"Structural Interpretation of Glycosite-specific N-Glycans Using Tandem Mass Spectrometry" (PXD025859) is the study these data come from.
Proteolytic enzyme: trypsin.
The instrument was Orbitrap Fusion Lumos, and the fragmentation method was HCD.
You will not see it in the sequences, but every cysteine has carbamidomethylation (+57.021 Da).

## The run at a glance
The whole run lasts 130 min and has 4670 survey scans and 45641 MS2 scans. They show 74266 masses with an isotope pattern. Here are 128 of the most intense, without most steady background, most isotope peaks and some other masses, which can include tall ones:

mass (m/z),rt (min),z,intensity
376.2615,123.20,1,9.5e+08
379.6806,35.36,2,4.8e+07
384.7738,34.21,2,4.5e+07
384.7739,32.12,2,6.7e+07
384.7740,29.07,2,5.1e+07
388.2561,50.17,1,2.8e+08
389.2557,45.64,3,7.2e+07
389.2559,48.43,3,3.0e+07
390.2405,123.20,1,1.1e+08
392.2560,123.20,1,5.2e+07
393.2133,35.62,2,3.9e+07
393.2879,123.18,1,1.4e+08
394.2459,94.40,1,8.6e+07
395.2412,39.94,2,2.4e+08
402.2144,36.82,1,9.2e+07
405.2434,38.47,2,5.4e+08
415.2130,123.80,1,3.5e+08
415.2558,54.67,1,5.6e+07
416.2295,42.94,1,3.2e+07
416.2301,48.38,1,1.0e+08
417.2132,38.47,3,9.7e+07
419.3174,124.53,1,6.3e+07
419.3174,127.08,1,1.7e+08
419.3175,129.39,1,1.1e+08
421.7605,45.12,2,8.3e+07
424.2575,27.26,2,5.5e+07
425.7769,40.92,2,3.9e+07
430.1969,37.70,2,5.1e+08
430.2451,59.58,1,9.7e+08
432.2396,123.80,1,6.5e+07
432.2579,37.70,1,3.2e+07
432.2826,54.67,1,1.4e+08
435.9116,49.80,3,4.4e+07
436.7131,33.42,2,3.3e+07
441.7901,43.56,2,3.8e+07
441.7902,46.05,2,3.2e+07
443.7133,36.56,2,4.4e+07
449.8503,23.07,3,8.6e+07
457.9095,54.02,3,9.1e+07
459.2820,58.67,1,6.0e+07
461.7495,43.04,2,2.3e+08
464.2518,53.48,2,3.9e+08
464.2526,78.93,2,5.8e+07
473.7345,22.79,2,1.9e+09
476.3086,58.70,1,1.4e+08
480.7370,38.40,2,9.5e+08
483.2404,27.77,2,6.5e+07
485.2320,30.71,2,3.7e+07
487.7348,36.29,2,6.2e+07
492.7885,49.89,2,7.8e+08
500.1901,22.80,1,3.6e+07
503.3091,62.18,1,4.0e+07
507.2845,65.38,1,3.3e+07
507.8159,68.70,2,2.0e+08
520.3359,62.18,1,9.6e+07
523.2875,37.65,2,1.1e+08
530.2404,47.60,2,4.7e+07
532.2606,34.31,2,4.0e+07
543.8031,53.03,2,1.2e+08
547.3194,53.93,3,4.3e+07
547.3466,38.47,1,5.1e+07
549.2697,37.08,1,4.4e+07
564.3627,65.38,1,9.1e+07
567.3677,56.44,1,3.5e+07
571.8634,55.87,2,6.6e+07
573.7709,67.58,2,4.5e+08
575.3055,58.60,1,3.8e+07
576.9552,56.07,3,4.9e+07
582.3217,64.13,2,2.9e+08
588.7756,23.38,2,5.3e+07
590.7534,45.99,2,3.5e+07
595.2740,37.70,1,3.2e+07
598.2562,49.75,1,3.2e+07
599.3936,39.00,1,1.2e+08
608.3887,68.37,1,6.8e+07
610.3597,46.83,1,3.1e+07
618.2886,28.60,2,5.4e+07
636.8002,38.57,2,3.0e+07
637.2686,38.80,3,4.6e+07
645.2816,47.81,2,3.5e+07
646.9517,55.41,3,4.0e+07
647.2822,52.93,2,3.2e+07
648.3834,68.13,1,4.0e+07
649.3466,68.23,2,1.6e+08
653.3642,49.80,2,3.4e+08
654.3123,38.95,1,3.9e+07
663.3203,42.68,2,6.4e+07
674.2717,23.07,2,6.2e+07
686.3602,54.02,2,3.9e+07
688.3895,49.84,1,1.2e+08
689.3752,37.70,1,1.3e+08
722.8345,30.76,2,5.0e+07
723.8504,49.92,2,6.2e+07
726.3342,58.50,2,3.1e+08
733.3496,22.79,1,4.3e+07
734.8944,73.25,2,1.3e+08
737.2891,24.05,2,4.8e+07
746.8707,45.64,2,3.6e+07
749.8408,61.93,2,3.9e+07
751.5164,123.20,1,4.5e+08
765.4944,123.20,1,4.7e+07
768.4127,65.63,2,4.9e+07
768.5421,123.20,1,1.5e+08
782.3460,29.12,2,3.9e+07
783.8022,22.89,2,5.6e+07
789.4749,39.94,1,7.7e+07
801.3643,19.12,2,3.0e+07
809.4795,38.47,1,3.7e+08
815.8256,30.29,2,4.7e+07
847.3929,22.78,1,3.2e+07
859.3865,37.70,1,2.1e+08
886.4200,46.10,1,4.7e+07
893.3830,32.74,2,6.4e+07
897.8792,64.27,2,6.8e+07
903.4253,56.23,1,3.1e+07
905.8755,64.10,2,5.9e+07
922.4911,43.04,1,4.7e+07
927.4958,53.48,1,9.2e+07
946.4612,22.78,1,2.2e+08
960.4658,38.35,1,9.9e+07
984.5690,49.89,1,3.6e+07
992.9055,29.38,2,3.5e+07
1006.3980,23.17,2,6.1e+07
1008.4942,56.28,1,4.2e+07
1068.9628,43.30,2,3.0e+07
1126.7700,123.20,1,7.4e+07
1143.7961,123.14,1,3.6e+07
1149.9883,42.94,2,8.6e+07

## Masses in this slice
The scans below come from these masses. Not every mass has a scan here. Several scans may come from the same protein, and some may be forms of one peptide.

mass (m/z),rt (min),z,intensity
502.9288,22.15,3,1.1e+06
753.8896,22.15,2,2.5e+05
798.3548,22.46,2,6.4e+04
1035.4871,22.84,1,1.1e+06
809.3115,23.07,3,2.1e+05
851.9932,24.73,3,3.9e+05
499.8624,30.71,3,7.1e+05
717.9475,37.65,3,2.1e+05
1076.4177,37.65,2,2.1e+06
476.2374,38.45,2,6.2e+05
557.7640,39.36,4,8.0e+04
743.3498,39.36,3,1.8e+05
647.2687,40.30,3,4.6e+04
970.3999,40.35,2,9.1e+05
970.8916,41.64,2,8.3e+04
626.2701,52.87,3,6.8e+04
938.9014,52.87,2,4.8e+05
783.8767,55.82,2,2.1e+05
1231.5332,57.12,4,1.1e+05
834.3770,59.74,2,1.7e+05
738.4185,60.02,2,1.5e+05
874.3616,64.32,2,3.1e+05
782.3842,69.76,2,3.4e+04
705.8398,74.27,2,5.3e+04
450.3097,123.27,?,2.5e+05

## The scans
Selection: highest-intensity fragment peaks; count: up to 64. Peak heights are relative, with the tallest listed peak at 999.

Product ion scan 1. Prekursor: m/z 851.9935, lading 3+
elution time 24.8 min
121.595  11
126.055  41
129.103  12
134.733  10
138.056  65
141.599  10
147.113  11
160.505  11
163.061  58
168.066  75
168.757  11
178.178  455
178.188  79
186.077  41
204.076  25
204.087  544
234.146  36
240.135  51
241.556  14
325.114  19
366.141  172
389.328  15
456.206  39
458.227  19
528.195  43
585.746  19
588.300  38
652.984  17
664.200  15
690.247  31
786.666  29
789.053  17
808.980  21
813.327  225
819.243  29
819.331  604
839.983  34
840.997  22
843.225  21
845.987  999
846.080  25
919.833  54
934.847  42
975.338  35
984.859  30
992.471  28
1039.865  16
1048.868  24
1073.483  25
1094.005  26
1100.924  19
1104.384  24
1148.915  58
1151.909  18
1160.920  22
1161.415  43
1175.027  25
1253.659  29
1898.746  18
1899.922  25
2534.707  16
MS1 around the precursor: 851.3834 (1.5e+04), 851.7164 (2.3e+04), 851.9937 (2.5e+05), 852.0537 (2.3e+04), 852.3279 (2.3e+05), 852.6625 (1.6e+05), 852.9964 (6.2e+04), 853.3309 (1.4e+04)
Matched peaks: y1-H2O = 129.103 | y1 = 147.113 | y2 = 234.146 | b2-H2O = 240.135 | y7++ = 456.206 | b4 = 458.227 | y10++ = 585.746 | y5 = 588.300 | y21+++ = 808.980 | b8-NH3 = 813.327 | precursor-H3PO4+++ = 819.331 | precursor-H2O+++ = 845.987 | y16++ = 919.833 | b17-H3PO4++ = 934.847 | y18-H2O++ = 1039.865 | y18++ = 1048.868 | y19-H2O++ = 1104.384 | y20++ = 1148.915 | b20-H2O++ = 1151.909 | b20++ = 1160.920 | b20++ 13C = 1161.415
Hits:
1. EKAEEEGGS[Phospho]EEEGSDRS[Phospho]PQESK, probability 40%
2. EKAEEEGGSEEEGS[Phospho]DRS[Phospho]PQESK, probability 30%
From: Neurofilament medium polypeptide (Nefm, P08553), if the peptide is right

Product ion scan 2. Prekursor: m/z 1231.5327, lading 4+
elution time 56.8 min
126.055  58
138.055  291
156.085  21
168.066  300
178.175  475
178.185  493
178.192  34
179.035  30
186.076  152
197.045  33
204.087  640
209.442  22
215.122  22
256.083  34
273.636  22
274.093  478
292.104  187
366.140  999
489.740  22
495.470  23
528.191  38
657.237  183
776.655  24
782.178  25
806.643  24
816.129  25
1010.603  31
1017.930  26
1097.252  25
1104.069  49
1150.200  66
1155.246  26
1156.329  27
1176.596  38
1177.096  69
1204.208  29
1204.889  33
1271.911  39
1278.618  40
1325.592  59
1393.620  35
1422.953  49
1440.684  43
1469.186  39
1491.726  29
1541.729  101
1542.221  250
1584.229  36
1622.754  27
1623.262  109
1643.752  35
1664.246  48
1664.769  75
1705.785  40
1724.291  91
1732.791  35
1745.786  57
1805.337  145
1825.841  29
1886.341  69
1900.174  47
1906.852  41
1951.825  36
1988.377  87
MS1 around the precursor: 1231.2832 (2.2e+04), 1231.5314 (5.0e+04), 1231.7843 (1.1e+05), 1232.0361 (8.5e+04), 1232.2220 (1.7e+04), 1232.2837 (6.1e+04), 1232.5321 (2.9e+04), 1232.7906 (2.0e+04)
Matched peaks: none made
Hits: no confident match

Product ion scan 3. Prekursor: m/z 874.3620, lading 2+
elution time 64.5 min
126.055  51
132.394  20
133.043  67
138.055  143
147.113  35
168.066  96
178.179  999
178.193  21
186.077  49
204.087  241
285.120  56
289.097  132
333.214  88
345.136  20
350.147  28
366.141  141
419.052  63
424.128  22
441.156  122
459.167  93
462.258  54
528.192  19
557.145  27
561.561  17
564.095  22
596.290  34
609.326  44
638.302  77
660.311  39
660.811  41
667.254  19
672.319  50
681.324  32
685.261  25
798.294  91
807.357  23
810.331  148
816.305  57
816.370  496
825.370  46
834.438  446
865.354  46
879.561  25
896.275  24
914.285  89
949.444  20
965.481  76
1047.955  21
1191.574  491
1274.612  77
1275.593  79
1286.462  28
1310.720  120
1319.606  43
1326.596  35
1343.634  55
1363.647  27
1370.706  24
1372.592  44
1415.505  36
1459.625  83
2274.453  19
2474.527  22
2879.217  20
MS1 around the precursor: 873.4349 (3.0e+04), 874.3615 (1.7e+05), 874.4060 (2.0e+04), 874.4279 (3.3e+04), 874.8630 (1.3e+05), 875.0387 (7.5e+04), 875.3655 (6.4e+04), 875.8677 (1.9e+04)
Matched peaks: imm. C(cam) = 133.043 | y1 = 147.113 | b3 = 289.097 | y3 = 333.214 | b5-H3PO4 = 459.167 | y4 = 462.258 | b5 = 557.145 | y10++ = 596.290 | y5 = 609.326 | y12-H3PO4++ = 681.324 | b7-H3PO4 = 685.261 | y13++ = 810.331 | b8-H3PO4 = 816.305 | precursor-H3PO4++ = 825.370 | y7 = 834.438 | precursor-H2O++ = 865.354 | b8-H2O = 896.275 | b8 = 914.285 | y8 = 965.481 | y10 = 1191.574 | y11-H3PO4 = 1274.612 | b11 = 1286.462 | y11 = 1372.592 | b12 = 1415.505 | y12 = 1459.625
Hits:
1. GACST[Phospho]PEMPQFESVK, probability 95%
From: Erythrocyte membrane protein band 4.1 like 1 (Epb41l1, E9PV14)

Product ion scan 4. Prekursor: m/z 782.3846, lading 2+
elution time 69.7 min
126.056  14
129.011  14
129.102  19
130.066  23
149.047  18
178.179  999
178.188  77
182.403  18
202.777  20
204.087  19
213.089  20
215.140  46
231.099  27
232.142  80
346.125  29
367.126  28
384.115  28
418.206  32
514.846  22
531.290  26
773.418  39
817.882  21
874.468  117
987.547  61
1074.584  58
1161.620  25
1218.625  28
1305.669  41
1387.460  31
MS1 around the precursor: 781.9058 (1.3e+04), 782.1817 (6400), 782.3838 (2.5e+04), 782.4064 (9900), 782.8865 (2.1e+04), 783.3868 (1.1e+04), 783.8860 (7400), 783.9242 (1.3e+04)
Matched peaks: a2 = 231.099 | y2 = 232.142 | b3 = 346.125 | y4 = 418.206 | y5 = 531.290 | y7 = 773.418 | y8 = 874.468 | y9 = 987.547 | y10 = 1074.584 | y11 = 1161.620 | y12 = 1218.625 | y13 = 1305.669
Hits:
1. EESGSSLTEILADGR, probability 99%
From: Erythrocyte membrane protein band 4.1 like 1 (Epb41l1, E9PV14)

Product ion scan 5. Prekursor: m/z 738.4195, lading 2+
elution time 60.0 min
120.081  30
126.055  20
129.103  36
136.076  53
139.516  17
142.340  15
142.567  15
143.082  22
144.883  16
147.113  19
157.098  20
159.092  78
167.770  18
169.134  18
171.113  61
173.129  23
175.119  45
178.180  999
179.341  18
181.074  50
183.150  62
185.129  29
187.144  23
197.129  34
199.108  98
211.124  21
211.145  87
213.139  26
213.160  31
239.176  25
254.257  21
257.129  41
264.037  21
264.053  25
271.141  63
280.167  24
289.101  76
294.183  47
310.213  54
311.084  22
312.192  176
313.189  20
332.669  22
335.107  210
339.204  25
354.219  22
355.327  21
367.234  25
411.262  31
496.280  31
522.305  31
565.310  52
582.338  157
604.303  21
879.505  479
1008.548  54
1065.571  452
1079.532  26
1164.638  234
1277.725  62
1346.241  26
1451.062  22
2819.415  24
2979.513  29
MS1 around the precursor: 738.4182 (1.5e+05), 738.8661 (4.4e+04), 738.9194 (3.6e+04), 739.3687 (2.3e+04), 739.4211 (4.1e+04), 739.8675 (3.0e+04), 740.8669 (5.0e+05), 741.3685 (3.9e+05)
Matched peaks: int VG-CO = 129.103 | int VG = 157.098 | int PV-CO = 169.134 | a2 = 171.113 | y1 = 175.119 | int PI-CO = 183.150 | int PV = 197.129 | b2 = 199.108 | int PI = 211.145 | int IV = 213.160 | b3-H2O = 294.183 | int PIV = 310.213 | b3 = 312.192 | y3-NH3 = 354.219 | int PIVG = 367.234 | b4 = 411.262 | int PIVGQ[Deamidated] = 496.280 | y6-NH3 = 565.310 | y6 = 582.338 | y9 = 879.505 | y10 = 1008.548 | y11 = 1065.571 | y12 = 1164.638 | y13 = 1277.725
Hits:
1. TPIVGQ[Deamidated]PSIPGGPVR, probability 99%
From: Alpha-2-HS-glycoprotein (AHSG, P12763, Bos taurus)

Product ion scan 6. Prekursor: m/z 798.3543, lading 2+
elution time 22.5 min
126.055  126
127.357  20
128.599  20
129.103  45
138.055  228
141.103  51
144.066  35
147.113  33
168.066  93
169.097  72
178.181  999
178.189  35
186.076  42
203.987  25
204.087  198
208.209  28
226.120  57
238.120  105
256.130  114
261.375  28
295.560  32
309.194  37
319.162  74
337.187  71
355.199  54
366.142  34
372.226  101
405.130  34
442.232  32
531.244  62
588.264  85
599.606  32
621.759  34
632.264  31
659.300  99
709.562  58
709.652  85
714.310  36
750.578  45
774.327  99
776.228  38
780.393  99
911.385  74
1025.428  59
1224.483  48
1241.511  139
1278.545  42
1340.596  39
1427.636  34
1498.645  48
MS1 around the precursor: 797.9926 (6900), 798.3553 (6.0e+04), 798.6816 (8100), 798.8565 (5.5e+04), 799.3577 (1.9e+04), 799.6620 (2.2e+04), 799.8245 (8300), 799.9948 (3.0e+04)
Matched peaks: y1-H2O = 129.103 | a2 = 141.103 | y1 = 147.113 | b2 = 169.097 | int AGP = 226.120 | b3-H2O = 238.120 | b3 = 256.130 | y3 = 319.162 | b4-H2O = 337.187 | b4 = 355.199 | b5 = 442.232 | y5 = 531.244 | y6 = 588.264 | y7 = 659.300 | y14++ = 714.310 | y8 = 774.327 | y9 = 911.385 | y10 = 1025.428 | y12-NH3 = 1224.483 | y12 = 1241.511 | y15 = 1498.645
Hits:
1. PASVSENHDAGPDGDK, probability 99%
From: Erythrocyte membrane protein band 4.1 like 1 (Epb41l1, E9PV14)

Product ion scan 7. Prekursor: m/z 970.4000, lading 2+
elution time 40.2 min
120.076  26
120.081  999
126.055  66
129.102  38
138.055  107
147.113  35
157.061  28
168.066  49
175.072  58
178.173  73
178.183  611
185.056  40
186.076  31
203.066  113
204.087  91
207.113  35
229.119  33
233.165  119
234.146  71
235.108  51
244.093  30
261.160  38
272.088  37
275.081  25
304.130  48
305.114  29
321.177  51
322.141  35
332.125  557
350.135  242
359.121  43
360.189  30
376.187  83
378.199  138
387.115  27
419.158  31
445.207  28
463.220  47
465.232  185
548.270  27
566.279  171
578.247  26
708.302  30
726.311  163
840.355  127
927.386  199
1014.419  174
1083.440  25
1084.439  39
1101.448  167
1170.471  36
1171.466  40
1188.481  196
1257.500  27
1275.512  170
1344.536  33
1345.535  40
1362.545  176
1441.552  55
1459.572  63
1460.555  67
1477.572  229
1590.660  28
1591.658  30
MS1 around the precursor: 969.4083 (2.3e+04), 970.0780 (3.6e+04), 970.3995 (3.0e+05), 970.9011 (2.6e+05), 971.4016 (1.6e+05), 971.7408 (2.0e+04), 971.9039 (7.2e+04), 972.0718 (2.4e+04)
Matched peaks: imm. F = 120.081 | y1-H2O = 129.102 | y1 = 147.113 | a2 = 175.072 | b2-H2O = 185.056 | b2 = 203.066 | int SF-CO = 207.113 | int ID = 229.119 | int FI-CO = 233.165 | y2 = 234.146 | int SF = 235.108 | int FI = 261.160 | int NC = 275.081 | y3 = 321.177 | a3 = 322.141 | b3-H2O = 332.125 | b3 = 350.135 | y4-H2O = 360.189 | int FID = 376.187 | y4 = 378.199 | b4-H2O = 445.207 | b4 = 463.220 | y5 = 465.232 | y6-H2O = 548.270 | y6 = 566.279 | b5 = 578.247 | y7-H2O = 708.302 | y7 = 726.311 | y8 = 840.355 | y9 = 927.386 | y10 = 1014.419 | y11-H2O = 1083.440 | y11 = 1101.448 | y12-H2O = 1170.471 | y12-NH3 = 1171.466 | y12 = 1188.481 | y13-H2O = 1257.500 | y13 = 1275.512 | y14-H2O = 1344.536 | y14-H2O 13C = 1345.535 | y14 = 1362.545 | y15-H2O = 1459.572 | y15-NH3 = 1460.555 | y15 = 1477.572 | y16 = 1590.660 | y16 13C = 1591.658
Hits:
1. DSFIDSSSSSSNCTSGSSK, probability 99%
From: Ataxin-2 (Atxn2, O70305)

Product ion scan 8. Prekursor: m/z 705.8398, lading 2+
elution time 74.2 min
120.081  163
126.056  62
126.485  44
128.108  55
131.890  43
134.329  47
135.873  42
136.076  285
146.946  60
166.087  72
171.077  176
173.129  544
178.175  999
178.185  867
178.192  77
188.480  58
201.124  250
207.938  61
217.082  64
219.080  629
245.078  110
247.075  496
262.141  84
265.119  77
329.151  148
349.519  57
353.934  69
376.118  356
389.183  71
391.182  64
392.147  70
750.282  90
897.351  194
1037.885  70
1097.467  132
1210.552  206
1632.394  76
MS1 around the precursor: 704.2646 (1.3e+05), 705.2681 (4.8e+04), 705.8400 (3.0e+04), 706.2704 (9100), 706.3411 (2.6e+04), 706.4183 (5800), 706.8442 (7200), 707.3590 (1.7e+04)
Matched peaks: imm. F = 120.081 | a2 = 173.129 | b2 = 201.124 | y2 = 262.141 | y3 = 391.182 | int FDE = 392.147 | y6 = 750.282 | y7 = 897.351 | y9 = 1097.467 | y10 = 1210.552
Hits:
1. TVLSLFDEDEDK, probability 99%
From: WASH complex subunit 2 (Washc2, Q6PGL7)

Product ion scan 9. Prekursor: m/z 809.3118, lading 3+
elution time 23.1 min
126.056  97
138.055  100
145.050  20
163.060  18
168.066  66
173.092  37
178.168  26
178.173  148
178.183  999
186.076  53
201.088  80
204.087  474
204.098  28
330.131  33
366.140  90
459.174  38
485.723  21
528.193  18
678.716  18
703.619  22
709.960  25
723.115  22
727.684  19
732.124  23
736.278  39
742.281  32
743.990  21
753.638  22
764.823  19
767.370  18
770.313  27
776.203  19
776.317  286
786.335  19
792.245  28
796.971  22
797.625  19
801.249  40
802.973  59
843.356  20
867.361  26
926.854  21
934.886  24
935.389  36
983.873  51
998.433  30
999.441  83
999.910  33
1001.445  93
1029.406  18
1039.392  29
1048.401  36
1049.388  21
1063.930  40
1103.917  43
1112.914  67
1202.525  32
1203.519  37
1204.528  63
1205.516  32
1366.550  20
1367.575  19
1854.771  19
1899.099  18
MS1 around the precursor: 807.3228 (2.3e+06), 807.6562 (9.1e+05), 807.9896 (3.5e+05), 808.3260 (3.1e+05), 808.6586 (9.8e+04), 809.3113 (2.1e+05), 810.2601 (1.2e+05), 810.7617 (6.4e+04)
Matched peaks: a2 = 173.092 | b2 = 201.088 | b3 = 330.131 | b4 = 459.174 | y19+++ = 742.281 | y13-NH3++ = 770.313 | precursor-H3PO4+++ = 776.317 | precursor-H2O+++ = 802.973 | y14++ = 843.356 | y15++ = 926.854 | y17-H3PO4++ = 934.886 | y17-H3PO4++ 13C = 935.389 | y17++ = 983.873 | y18-H2O++ = 1039.392 | y18++ = 1048.401 | y19-H3PO4++ = 1063.930 | y19-H2O++ = 1103.917 | y19++ = 1112.914
Hits:
1. AEEEGGS[Phospho]EEEGSDRS[Phospho]PQESKK at M+1, probability 30%
2. AEEEGGS[Phospho]EEEGSDRSPQES[Phospho]KK at M+1, probability 25%
3. AEEEGGSEEEGSDRS[Phospho]PQES[Phospho]KK at M+1, probability 15%
4. AEEEGGS[Phospho]EEEGS[Phospho]DRSPQESKK at M+1, probability 5%
From: Neurofilament medium polypeptide (Nefm, P08553), if the peptide is right

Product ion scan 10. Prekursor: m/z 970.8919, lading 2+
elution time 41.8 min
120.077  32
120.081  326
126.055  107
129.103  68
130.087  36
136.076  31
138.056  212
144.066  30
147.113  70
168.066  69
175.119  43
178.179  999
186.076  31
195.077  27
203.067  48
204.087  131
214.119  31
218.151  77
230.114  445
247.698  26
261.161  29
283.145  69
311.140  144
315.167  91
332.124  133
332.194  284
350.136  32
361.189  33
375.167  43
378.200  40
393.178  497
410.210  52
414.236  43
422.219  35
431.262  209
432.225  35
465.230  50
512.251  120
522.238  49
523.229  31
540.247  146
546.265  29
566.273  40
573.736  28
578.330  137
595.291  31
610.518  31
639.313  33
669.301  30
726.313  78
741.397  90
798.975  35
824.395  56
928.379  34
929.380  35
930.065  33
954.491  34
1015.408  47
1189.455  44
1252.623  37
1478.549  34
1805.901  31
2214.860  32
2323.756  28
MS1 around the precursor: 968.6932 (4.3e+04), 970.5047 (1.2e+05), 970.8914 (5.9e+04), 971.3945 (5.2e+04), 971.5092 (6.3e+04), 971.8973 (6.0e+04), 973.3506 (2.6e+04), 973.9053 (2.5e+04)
Compared with scan 7, the neutral mass is about 0.98 Da heavier. Recurring here: that scan's b2, b3, y1, y4, y5, y6 and y7. Moved by the same mass: scan 7's y9 to 928.379, y10 to 1015.408, y12 to 1189.455, y15 to 1478.549.
Matched peaks: imm. F = 120.081 | y1-H2O = 129.103 | y1-NH3 = 130.087 | y1 = 147.113 | b2 = 203.067 | b3-H2O = 332.124 | b3 = 350.136 | y4 = 378.200 | y5 = 465.230 | y6 = 566.273 | y7 = 726.313 | y9 = 928.379 | y9 13C = 929.380 | y10 = 1015.408 | y12 = 1189.455 | y15 = 1478.549
Hits:
1. DSFIDSSSSSSN[Deamidated]CTSGSSK, probability 95%
From: Ataxin-2 (Atxn2, O70305)

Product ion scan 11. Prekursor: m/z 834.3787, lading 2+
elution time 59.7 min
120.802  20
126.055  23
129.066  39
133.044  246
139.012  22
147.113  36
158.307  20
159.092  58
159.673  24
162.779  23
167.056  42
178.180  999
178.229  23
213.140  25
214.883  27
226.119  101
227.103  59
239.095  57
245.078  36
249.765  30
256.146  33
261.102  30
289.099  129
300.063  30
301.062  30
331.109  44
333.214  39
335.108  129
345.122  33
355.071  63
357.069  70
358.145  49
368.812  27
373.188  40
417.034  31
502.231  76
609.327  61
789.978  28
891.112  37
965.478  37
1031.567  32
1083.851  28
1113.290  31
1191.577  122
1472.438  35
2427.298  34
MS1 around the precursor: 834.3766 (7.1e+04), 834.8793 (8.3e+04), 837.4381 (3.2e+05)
Compared with scan 3, the neutral mass is about 79.97 Da lighter. Shared peaks include scan 3's b3, y1, y3, y5, y8 and y10.
Matched peaks: b2 = 129.066 | imm. C(cam) = 133.044 | y1 = 147.113 | a3 = 261.102 | b3 = 289.099 | y3 = 333.214 | y5 = 609.327 | y8 = 965.478 | y10 = 1191.577
Hits:
1. GACSTPEMPQFESVK, probability 99%
From: Erythrocyte membrane protein band 4.1 like 1 (Epb41l1, E9PV14)

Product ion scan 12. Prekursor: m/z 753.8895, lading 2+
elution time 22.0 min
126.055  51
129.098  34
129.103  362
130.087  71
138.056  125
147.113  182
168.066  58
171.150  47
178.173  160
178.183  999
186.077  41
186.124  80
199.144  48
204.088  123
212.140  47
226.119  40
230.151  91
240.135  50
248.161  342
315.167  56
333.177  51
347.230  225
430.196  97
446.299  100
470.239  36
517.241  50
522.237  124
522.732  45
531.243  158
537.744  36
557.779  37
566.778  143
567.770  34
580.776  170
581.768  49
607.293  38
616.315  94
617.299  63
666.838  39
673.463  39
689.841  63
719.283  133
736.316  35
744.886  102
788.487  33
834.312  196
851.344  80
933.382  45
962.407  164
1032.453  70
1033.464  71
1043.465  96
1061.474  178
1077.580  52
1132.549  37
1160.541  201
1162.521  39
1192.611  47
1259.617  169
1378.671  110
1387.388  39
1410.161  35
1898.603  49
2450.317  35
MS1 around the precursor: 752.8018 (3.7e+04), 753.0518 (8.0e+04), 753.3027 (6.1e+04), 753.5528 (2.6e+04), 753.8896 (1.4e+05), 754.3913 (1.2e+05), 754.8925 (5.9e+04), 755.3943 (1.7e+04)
Matched peaks: y1-H2O = 129.103 | y1-NH3 = 130.087 | y1 = 147.113 | int VV-CO = 171.150 | b2 = 186.124 | int VV = 199.144 | y2-H2O = 230.151 | y2 = 248.161 | b3 = 315.167 | y3 = 347.230 | b4 = 430.196 | y4 = 446.299 | b10-H2O++ = 522.237 | b10-NH3++ = 522.732 | b10++ = 531.243 | b11++ = 580.776 | y6 = 673.463 | y13++ = 689.841 | b7 = 719.283 | precursor-H2O++ = 744.886 | y7 = 788.487 | b8 = 834.312 | b9 = 962.407 | b10-H2O = 1043.465 | b10 = 1061.474 | y10 = 1077.580 | a11 = 1132.549 | b11 = 1160.541 | y11 = 1192.611 | b12 = 1259.617 | y13 = 1378.671
Hits:
1. KGEDSSDDKVVVTK, probability 99%
From: Neurofilament medium polypeptide (Nefm, P08553)

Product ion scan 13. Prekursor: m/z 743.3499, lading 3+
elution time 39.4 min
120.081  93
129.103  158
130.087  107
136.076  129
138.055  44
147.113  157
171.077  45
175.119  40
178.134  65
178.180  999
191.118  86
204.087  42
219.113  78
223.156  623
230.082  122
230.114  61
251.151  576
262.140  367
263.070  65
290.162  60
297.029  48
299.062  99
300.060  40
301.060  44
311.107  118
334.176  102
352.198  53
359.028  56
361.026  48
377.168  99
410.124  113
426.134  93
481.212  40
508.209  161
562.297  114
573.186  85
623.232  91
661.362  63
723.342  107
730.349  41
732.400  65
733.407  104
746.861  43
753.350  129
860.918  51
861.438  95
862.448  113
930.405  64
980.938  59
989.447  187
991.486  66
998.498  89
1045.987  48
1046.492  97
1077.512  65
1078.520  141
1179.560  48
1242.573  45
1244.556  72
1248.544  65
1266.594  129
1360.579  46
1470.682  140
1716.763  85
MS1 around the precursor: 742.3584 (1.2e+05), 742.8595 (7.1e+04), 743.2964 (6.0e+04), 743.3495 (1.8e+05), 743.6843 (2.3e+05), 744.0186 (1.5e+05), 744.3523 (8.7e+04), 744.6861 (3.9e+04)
Matched peaks: y1-H2O = 129.103 | y1-NH3 = 130.087 | y1 = 147.113 | a2 = 223.156 | b2 = 251.151 | y2 = 262.140 | b3 = 352.198 | y3 = 377.168 | y4 = 508.209 | y5 = 623.232 | b6 = 723.342 | b13++ = 746.861 | y13++ = 753.350 | b15++ = 860.918 | y16-NH3++ = 930.405 | y17-NH3++ = 980.938 | y17++ = 989.447 | y18++ = 1045.987 | y18++ 13C = 1046.492 | y11 = 1248.544
Hits:
1. HLTQQDTRPAEQSLDMDDK, probability 99%
From: Erythrocyte membrane protein band 4.1 like 1 (Epb41l1, E9PV14)
Probably co-isolated: FASTSEEAVSAQTR (2+), giving y1 = 175.119 | b2 = 219.113 | y5 = 562.297 | y6 = 661.362 | y7 = 732.400 | y8 = 861.438 | y10 = 1077.512

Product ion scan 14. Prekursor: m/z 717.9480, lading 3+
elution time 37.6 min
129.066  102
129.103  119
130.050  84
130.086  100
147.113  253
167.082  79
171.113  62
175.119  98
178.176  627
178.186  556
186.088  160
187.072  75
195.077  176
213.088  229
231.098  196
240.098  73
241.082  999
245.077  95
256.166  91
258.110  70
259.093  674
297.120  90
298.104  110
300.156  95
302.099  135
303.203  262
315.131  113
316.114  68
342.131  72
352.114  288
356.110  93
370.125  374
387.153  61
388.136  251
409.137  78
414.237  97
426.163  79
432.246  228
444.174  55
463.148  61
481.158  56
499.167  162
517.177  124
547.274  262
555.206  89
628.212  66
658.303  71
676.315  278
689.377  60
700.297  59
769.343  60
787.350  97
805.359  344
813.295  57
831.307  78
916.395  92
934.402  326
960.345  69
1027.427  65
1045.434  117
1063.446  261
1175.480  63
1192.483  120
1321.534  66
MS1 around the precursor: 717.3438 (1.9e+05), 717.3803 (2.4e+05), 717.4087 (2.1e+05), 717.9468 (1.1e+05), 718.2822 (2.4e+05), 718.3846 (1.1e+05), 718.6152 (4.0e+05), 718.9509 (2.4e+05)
Matched peaks: y1-H2O = 129.103 | y1-NH3 = 130.086 | y1 = 147.113 | int GQ = 186.088 | int EG = 187.072 | a2 = 231.098 | int QE-H2O = 240.098 | b2-H2O = 241.082 | int ED = 245.077 | int QE = 258.110 | b2 = 259.093 | int EGQ-H2O = 297.120 | int EEG-H2O = 298.104 | int DEG = 302.099 | y3 = 303.203 | int EGQ = 315.131 | int EEG = 316.114 | b3-H2O = 370.125 | int QEE = 387.153 | b3 = 388.136 | y4-H2O = 414.237 | y4 = 432.246 | int EEGQ = 444.174 | b4-H2O = 499.167 | b4 = 517.177 | y5 = 547.274 | b5-H2O = 628.212 | y6-H2O = 658.303 | y6 = 676.315 | y7-H2O = 787.350 | y7 = 805.359 | b7-H2O = 813.295 | b7 = 831.307 | y8-H2O = 916.395 | y8 = 934.402 | b8 = 960.345 | y9-H2O = 1045.434 | y9 = 1063.446 | y10 = 1192.483 | y11 = 1321.534
Hits:
1. EEEEEGQEEEEEEDEGVK, probability 99%
From: Neurofilament medium polypeptide (Nefm, P08553)

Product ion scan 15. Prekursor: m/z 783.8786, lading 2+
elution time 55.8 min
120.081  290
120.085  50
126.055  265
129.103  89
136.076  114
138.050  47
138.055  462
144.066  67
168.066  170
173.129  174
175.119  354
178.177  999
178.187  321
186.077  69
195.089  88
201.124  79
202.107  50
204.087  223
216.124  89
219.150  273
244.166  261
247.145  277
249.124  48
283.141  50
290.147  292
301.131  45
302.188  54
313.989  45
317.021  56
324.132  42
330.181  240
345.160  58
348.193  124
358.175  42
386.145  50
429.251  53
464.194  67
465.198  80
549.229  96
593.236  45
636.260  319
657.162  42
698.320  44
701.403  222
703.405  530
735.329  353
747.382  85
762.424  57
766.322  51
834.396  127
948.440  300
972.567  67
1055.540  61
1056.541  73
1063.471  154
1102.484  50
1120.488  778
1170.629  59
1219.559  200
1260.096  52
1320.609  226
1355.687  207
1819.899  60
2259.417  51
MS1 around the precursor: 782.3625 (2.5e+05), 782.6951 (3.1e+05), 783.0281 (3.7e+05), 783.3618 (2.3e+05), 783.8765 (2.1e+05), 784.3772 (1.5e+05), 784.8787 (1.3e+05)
Matched peaks: imm. F = 120.081 | int TV-CO = 173.129 | y1 = 175.119 | int TV = 201.124 | a2 = 219.150 | b2 = 247.145 | int FT = 249.124 | y2 = 290.147 | b3-H2O = 330.181 | b3 = 348.193 | b4-H2O = 429.251 | y5 = 549.229 | y6 = 636.260 | y7 = 735.329 | y8 = 834.396 | y9 = 948.440 | y10 = 1063.471 | y11-H2O = 1102.484 | y11 = 1120.488 | y12 = 1219.559 | y13 = 1320.609
Hits:
1. VFTVGDNVVSGSDDR, probability 99%
From: WD repeat-containing protein 37 (Wdr37, Q8CBE3)

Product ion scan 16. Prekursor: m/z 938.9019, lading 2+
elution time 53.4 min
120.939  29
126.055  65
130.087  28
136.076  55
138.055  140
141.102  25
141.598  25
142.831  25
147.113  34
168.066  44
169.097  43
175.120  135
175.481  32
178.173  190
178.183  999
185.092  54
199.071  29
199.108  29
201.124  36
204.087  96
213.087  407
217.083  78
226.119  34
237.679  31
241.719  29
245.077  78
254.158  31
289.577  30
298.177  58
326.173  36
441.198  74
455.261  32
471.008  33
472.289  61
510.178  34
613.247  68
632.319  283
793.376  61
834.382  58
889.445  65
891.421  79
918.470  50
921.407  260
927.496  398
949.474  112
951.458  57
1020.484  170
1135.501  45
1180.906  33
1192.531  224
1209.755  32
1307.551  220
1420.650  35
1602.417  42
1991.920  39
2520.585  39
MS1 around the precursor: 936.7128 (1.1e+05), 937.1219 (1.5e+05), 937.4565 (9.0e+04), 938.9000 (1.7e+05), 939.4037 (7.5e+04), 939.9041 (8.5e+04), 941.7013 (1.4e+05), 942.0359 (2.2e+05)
Matched peaks: y1 = 175.120 | a2 = 217.083 | b2 = 245.077 | int PTV = 298.177 | int PDI = 326.173 | int PDID = 441.198 | y4-NH3 = 455.261 | y4 = 472.289 | int PDIDGD = 613.247 | y5 = 632.319 | y7 = 834.382 | y8 = 921.407 | y9 = 1020.484 | y10 = 1135.501 | y11 = 1192.531 | y12 = 1307.551 | y13 = 1420.650
Hits:
1. DEPDIDGDVSSDCPTVR, probability 99%
From: WD repeat-containing protein 37 (Wdr37, Q8CBE3)

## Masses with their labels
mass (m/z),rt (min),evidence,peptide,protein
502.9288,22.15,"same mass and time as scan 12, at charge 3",KGEDSSDDKVVVTK,Nefm
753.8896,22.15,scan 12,KGEDSSDDKVVVTK,Nefm
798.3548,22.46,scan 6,PASVSENHDAGPDGDK,Epb41l1
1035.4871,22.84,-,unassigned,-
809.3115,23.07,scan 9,AEEEGGS[Phospho]EEEGSDRS[Phospho]PQESKK at M+1 (only a guess),"Nefm, if the peptide is right"
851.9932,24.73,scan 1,EKAEEEGGS[Phospho]EEEGSDRS[Phospho]PQESK (only a guess),"Nefm, if the peptide is right"
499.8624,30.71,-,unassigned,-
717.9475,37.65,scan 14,EEEEEGQEEEEEEDEGVK,Nefm
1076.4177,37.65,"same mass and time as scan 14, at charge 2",EEEEEGQEEEEEEDEGVK,Nefm
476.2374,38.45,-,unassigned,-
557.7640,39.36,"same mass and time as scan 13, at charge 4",HLTQQDTRPAEQSLDMDDK,Epb41l1
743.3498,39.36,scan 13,HLTQQDTRPAEQSLDMDDK,Epb41l1
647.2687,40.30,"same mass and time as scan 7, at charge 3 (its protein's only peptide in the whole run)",DSFIDSSSSSSNCTSGSSK,Atxn2 (rests on one peptide)
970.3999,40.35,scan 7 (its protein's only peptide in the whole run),DSFIDSSSSSSNCTSGSSK,Atxn2 (rests on one peptide)
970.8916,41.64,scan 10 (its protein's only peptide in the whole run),DSFIDSSSSSSN[Deamidated]CTSGSSK,Atxn2 (rests on one peptide)
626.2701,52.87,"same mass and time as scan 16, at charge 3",DEPDIDGDVSSDCPTVR,Wdr37
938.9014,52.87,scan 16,DEPDIDGDVSSDCPTVR,Wdr37
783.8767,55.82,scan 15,VFTVGDNVVSGSDDR,Wdr37
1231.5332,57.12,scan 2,unassigned,-
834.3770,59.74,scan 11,GACSTPEMPQFESVK,Epb41l1
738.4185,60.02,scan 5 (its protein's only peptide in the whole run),TPIVGQ[Deamidated]PSIPGGPVR,AHSG (rests on one peptide)
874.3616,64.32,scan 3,GACST[Phospho]PEMPQFESVK,Epb41l1
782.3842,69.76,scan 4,EESGSSLTEILADGR,Epb41l1
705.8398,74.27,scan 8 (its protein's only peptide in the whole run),TVLSLFDEDEDK,Washc2 (rests on one peptide)
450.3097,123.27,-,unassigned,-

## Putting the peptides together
- Scans 3, 4, 6, 11 and 13: 4 peptides of Erythrocyte membrane protein band 4.1 like 1 (Epb41l1, E9PV14). These scans cover residues 48-66, 438-453, 584-598 and 1358-1372 of its 1556 residues.
- Scans 12 and 14: 2 peptides of Neurofilament medium polypeptide (Nefm, P08553). These scans cover residues 519-536 and 775-788 of its 848 residues. Scans 1 and 9 may belong here too.
- Scans 15 and 16: 2 peptides of WD repeat-containing protein 37 (Wdr37, Q8CBE3). These scans cover residues 257-273 and 376-390 of its 496 residues.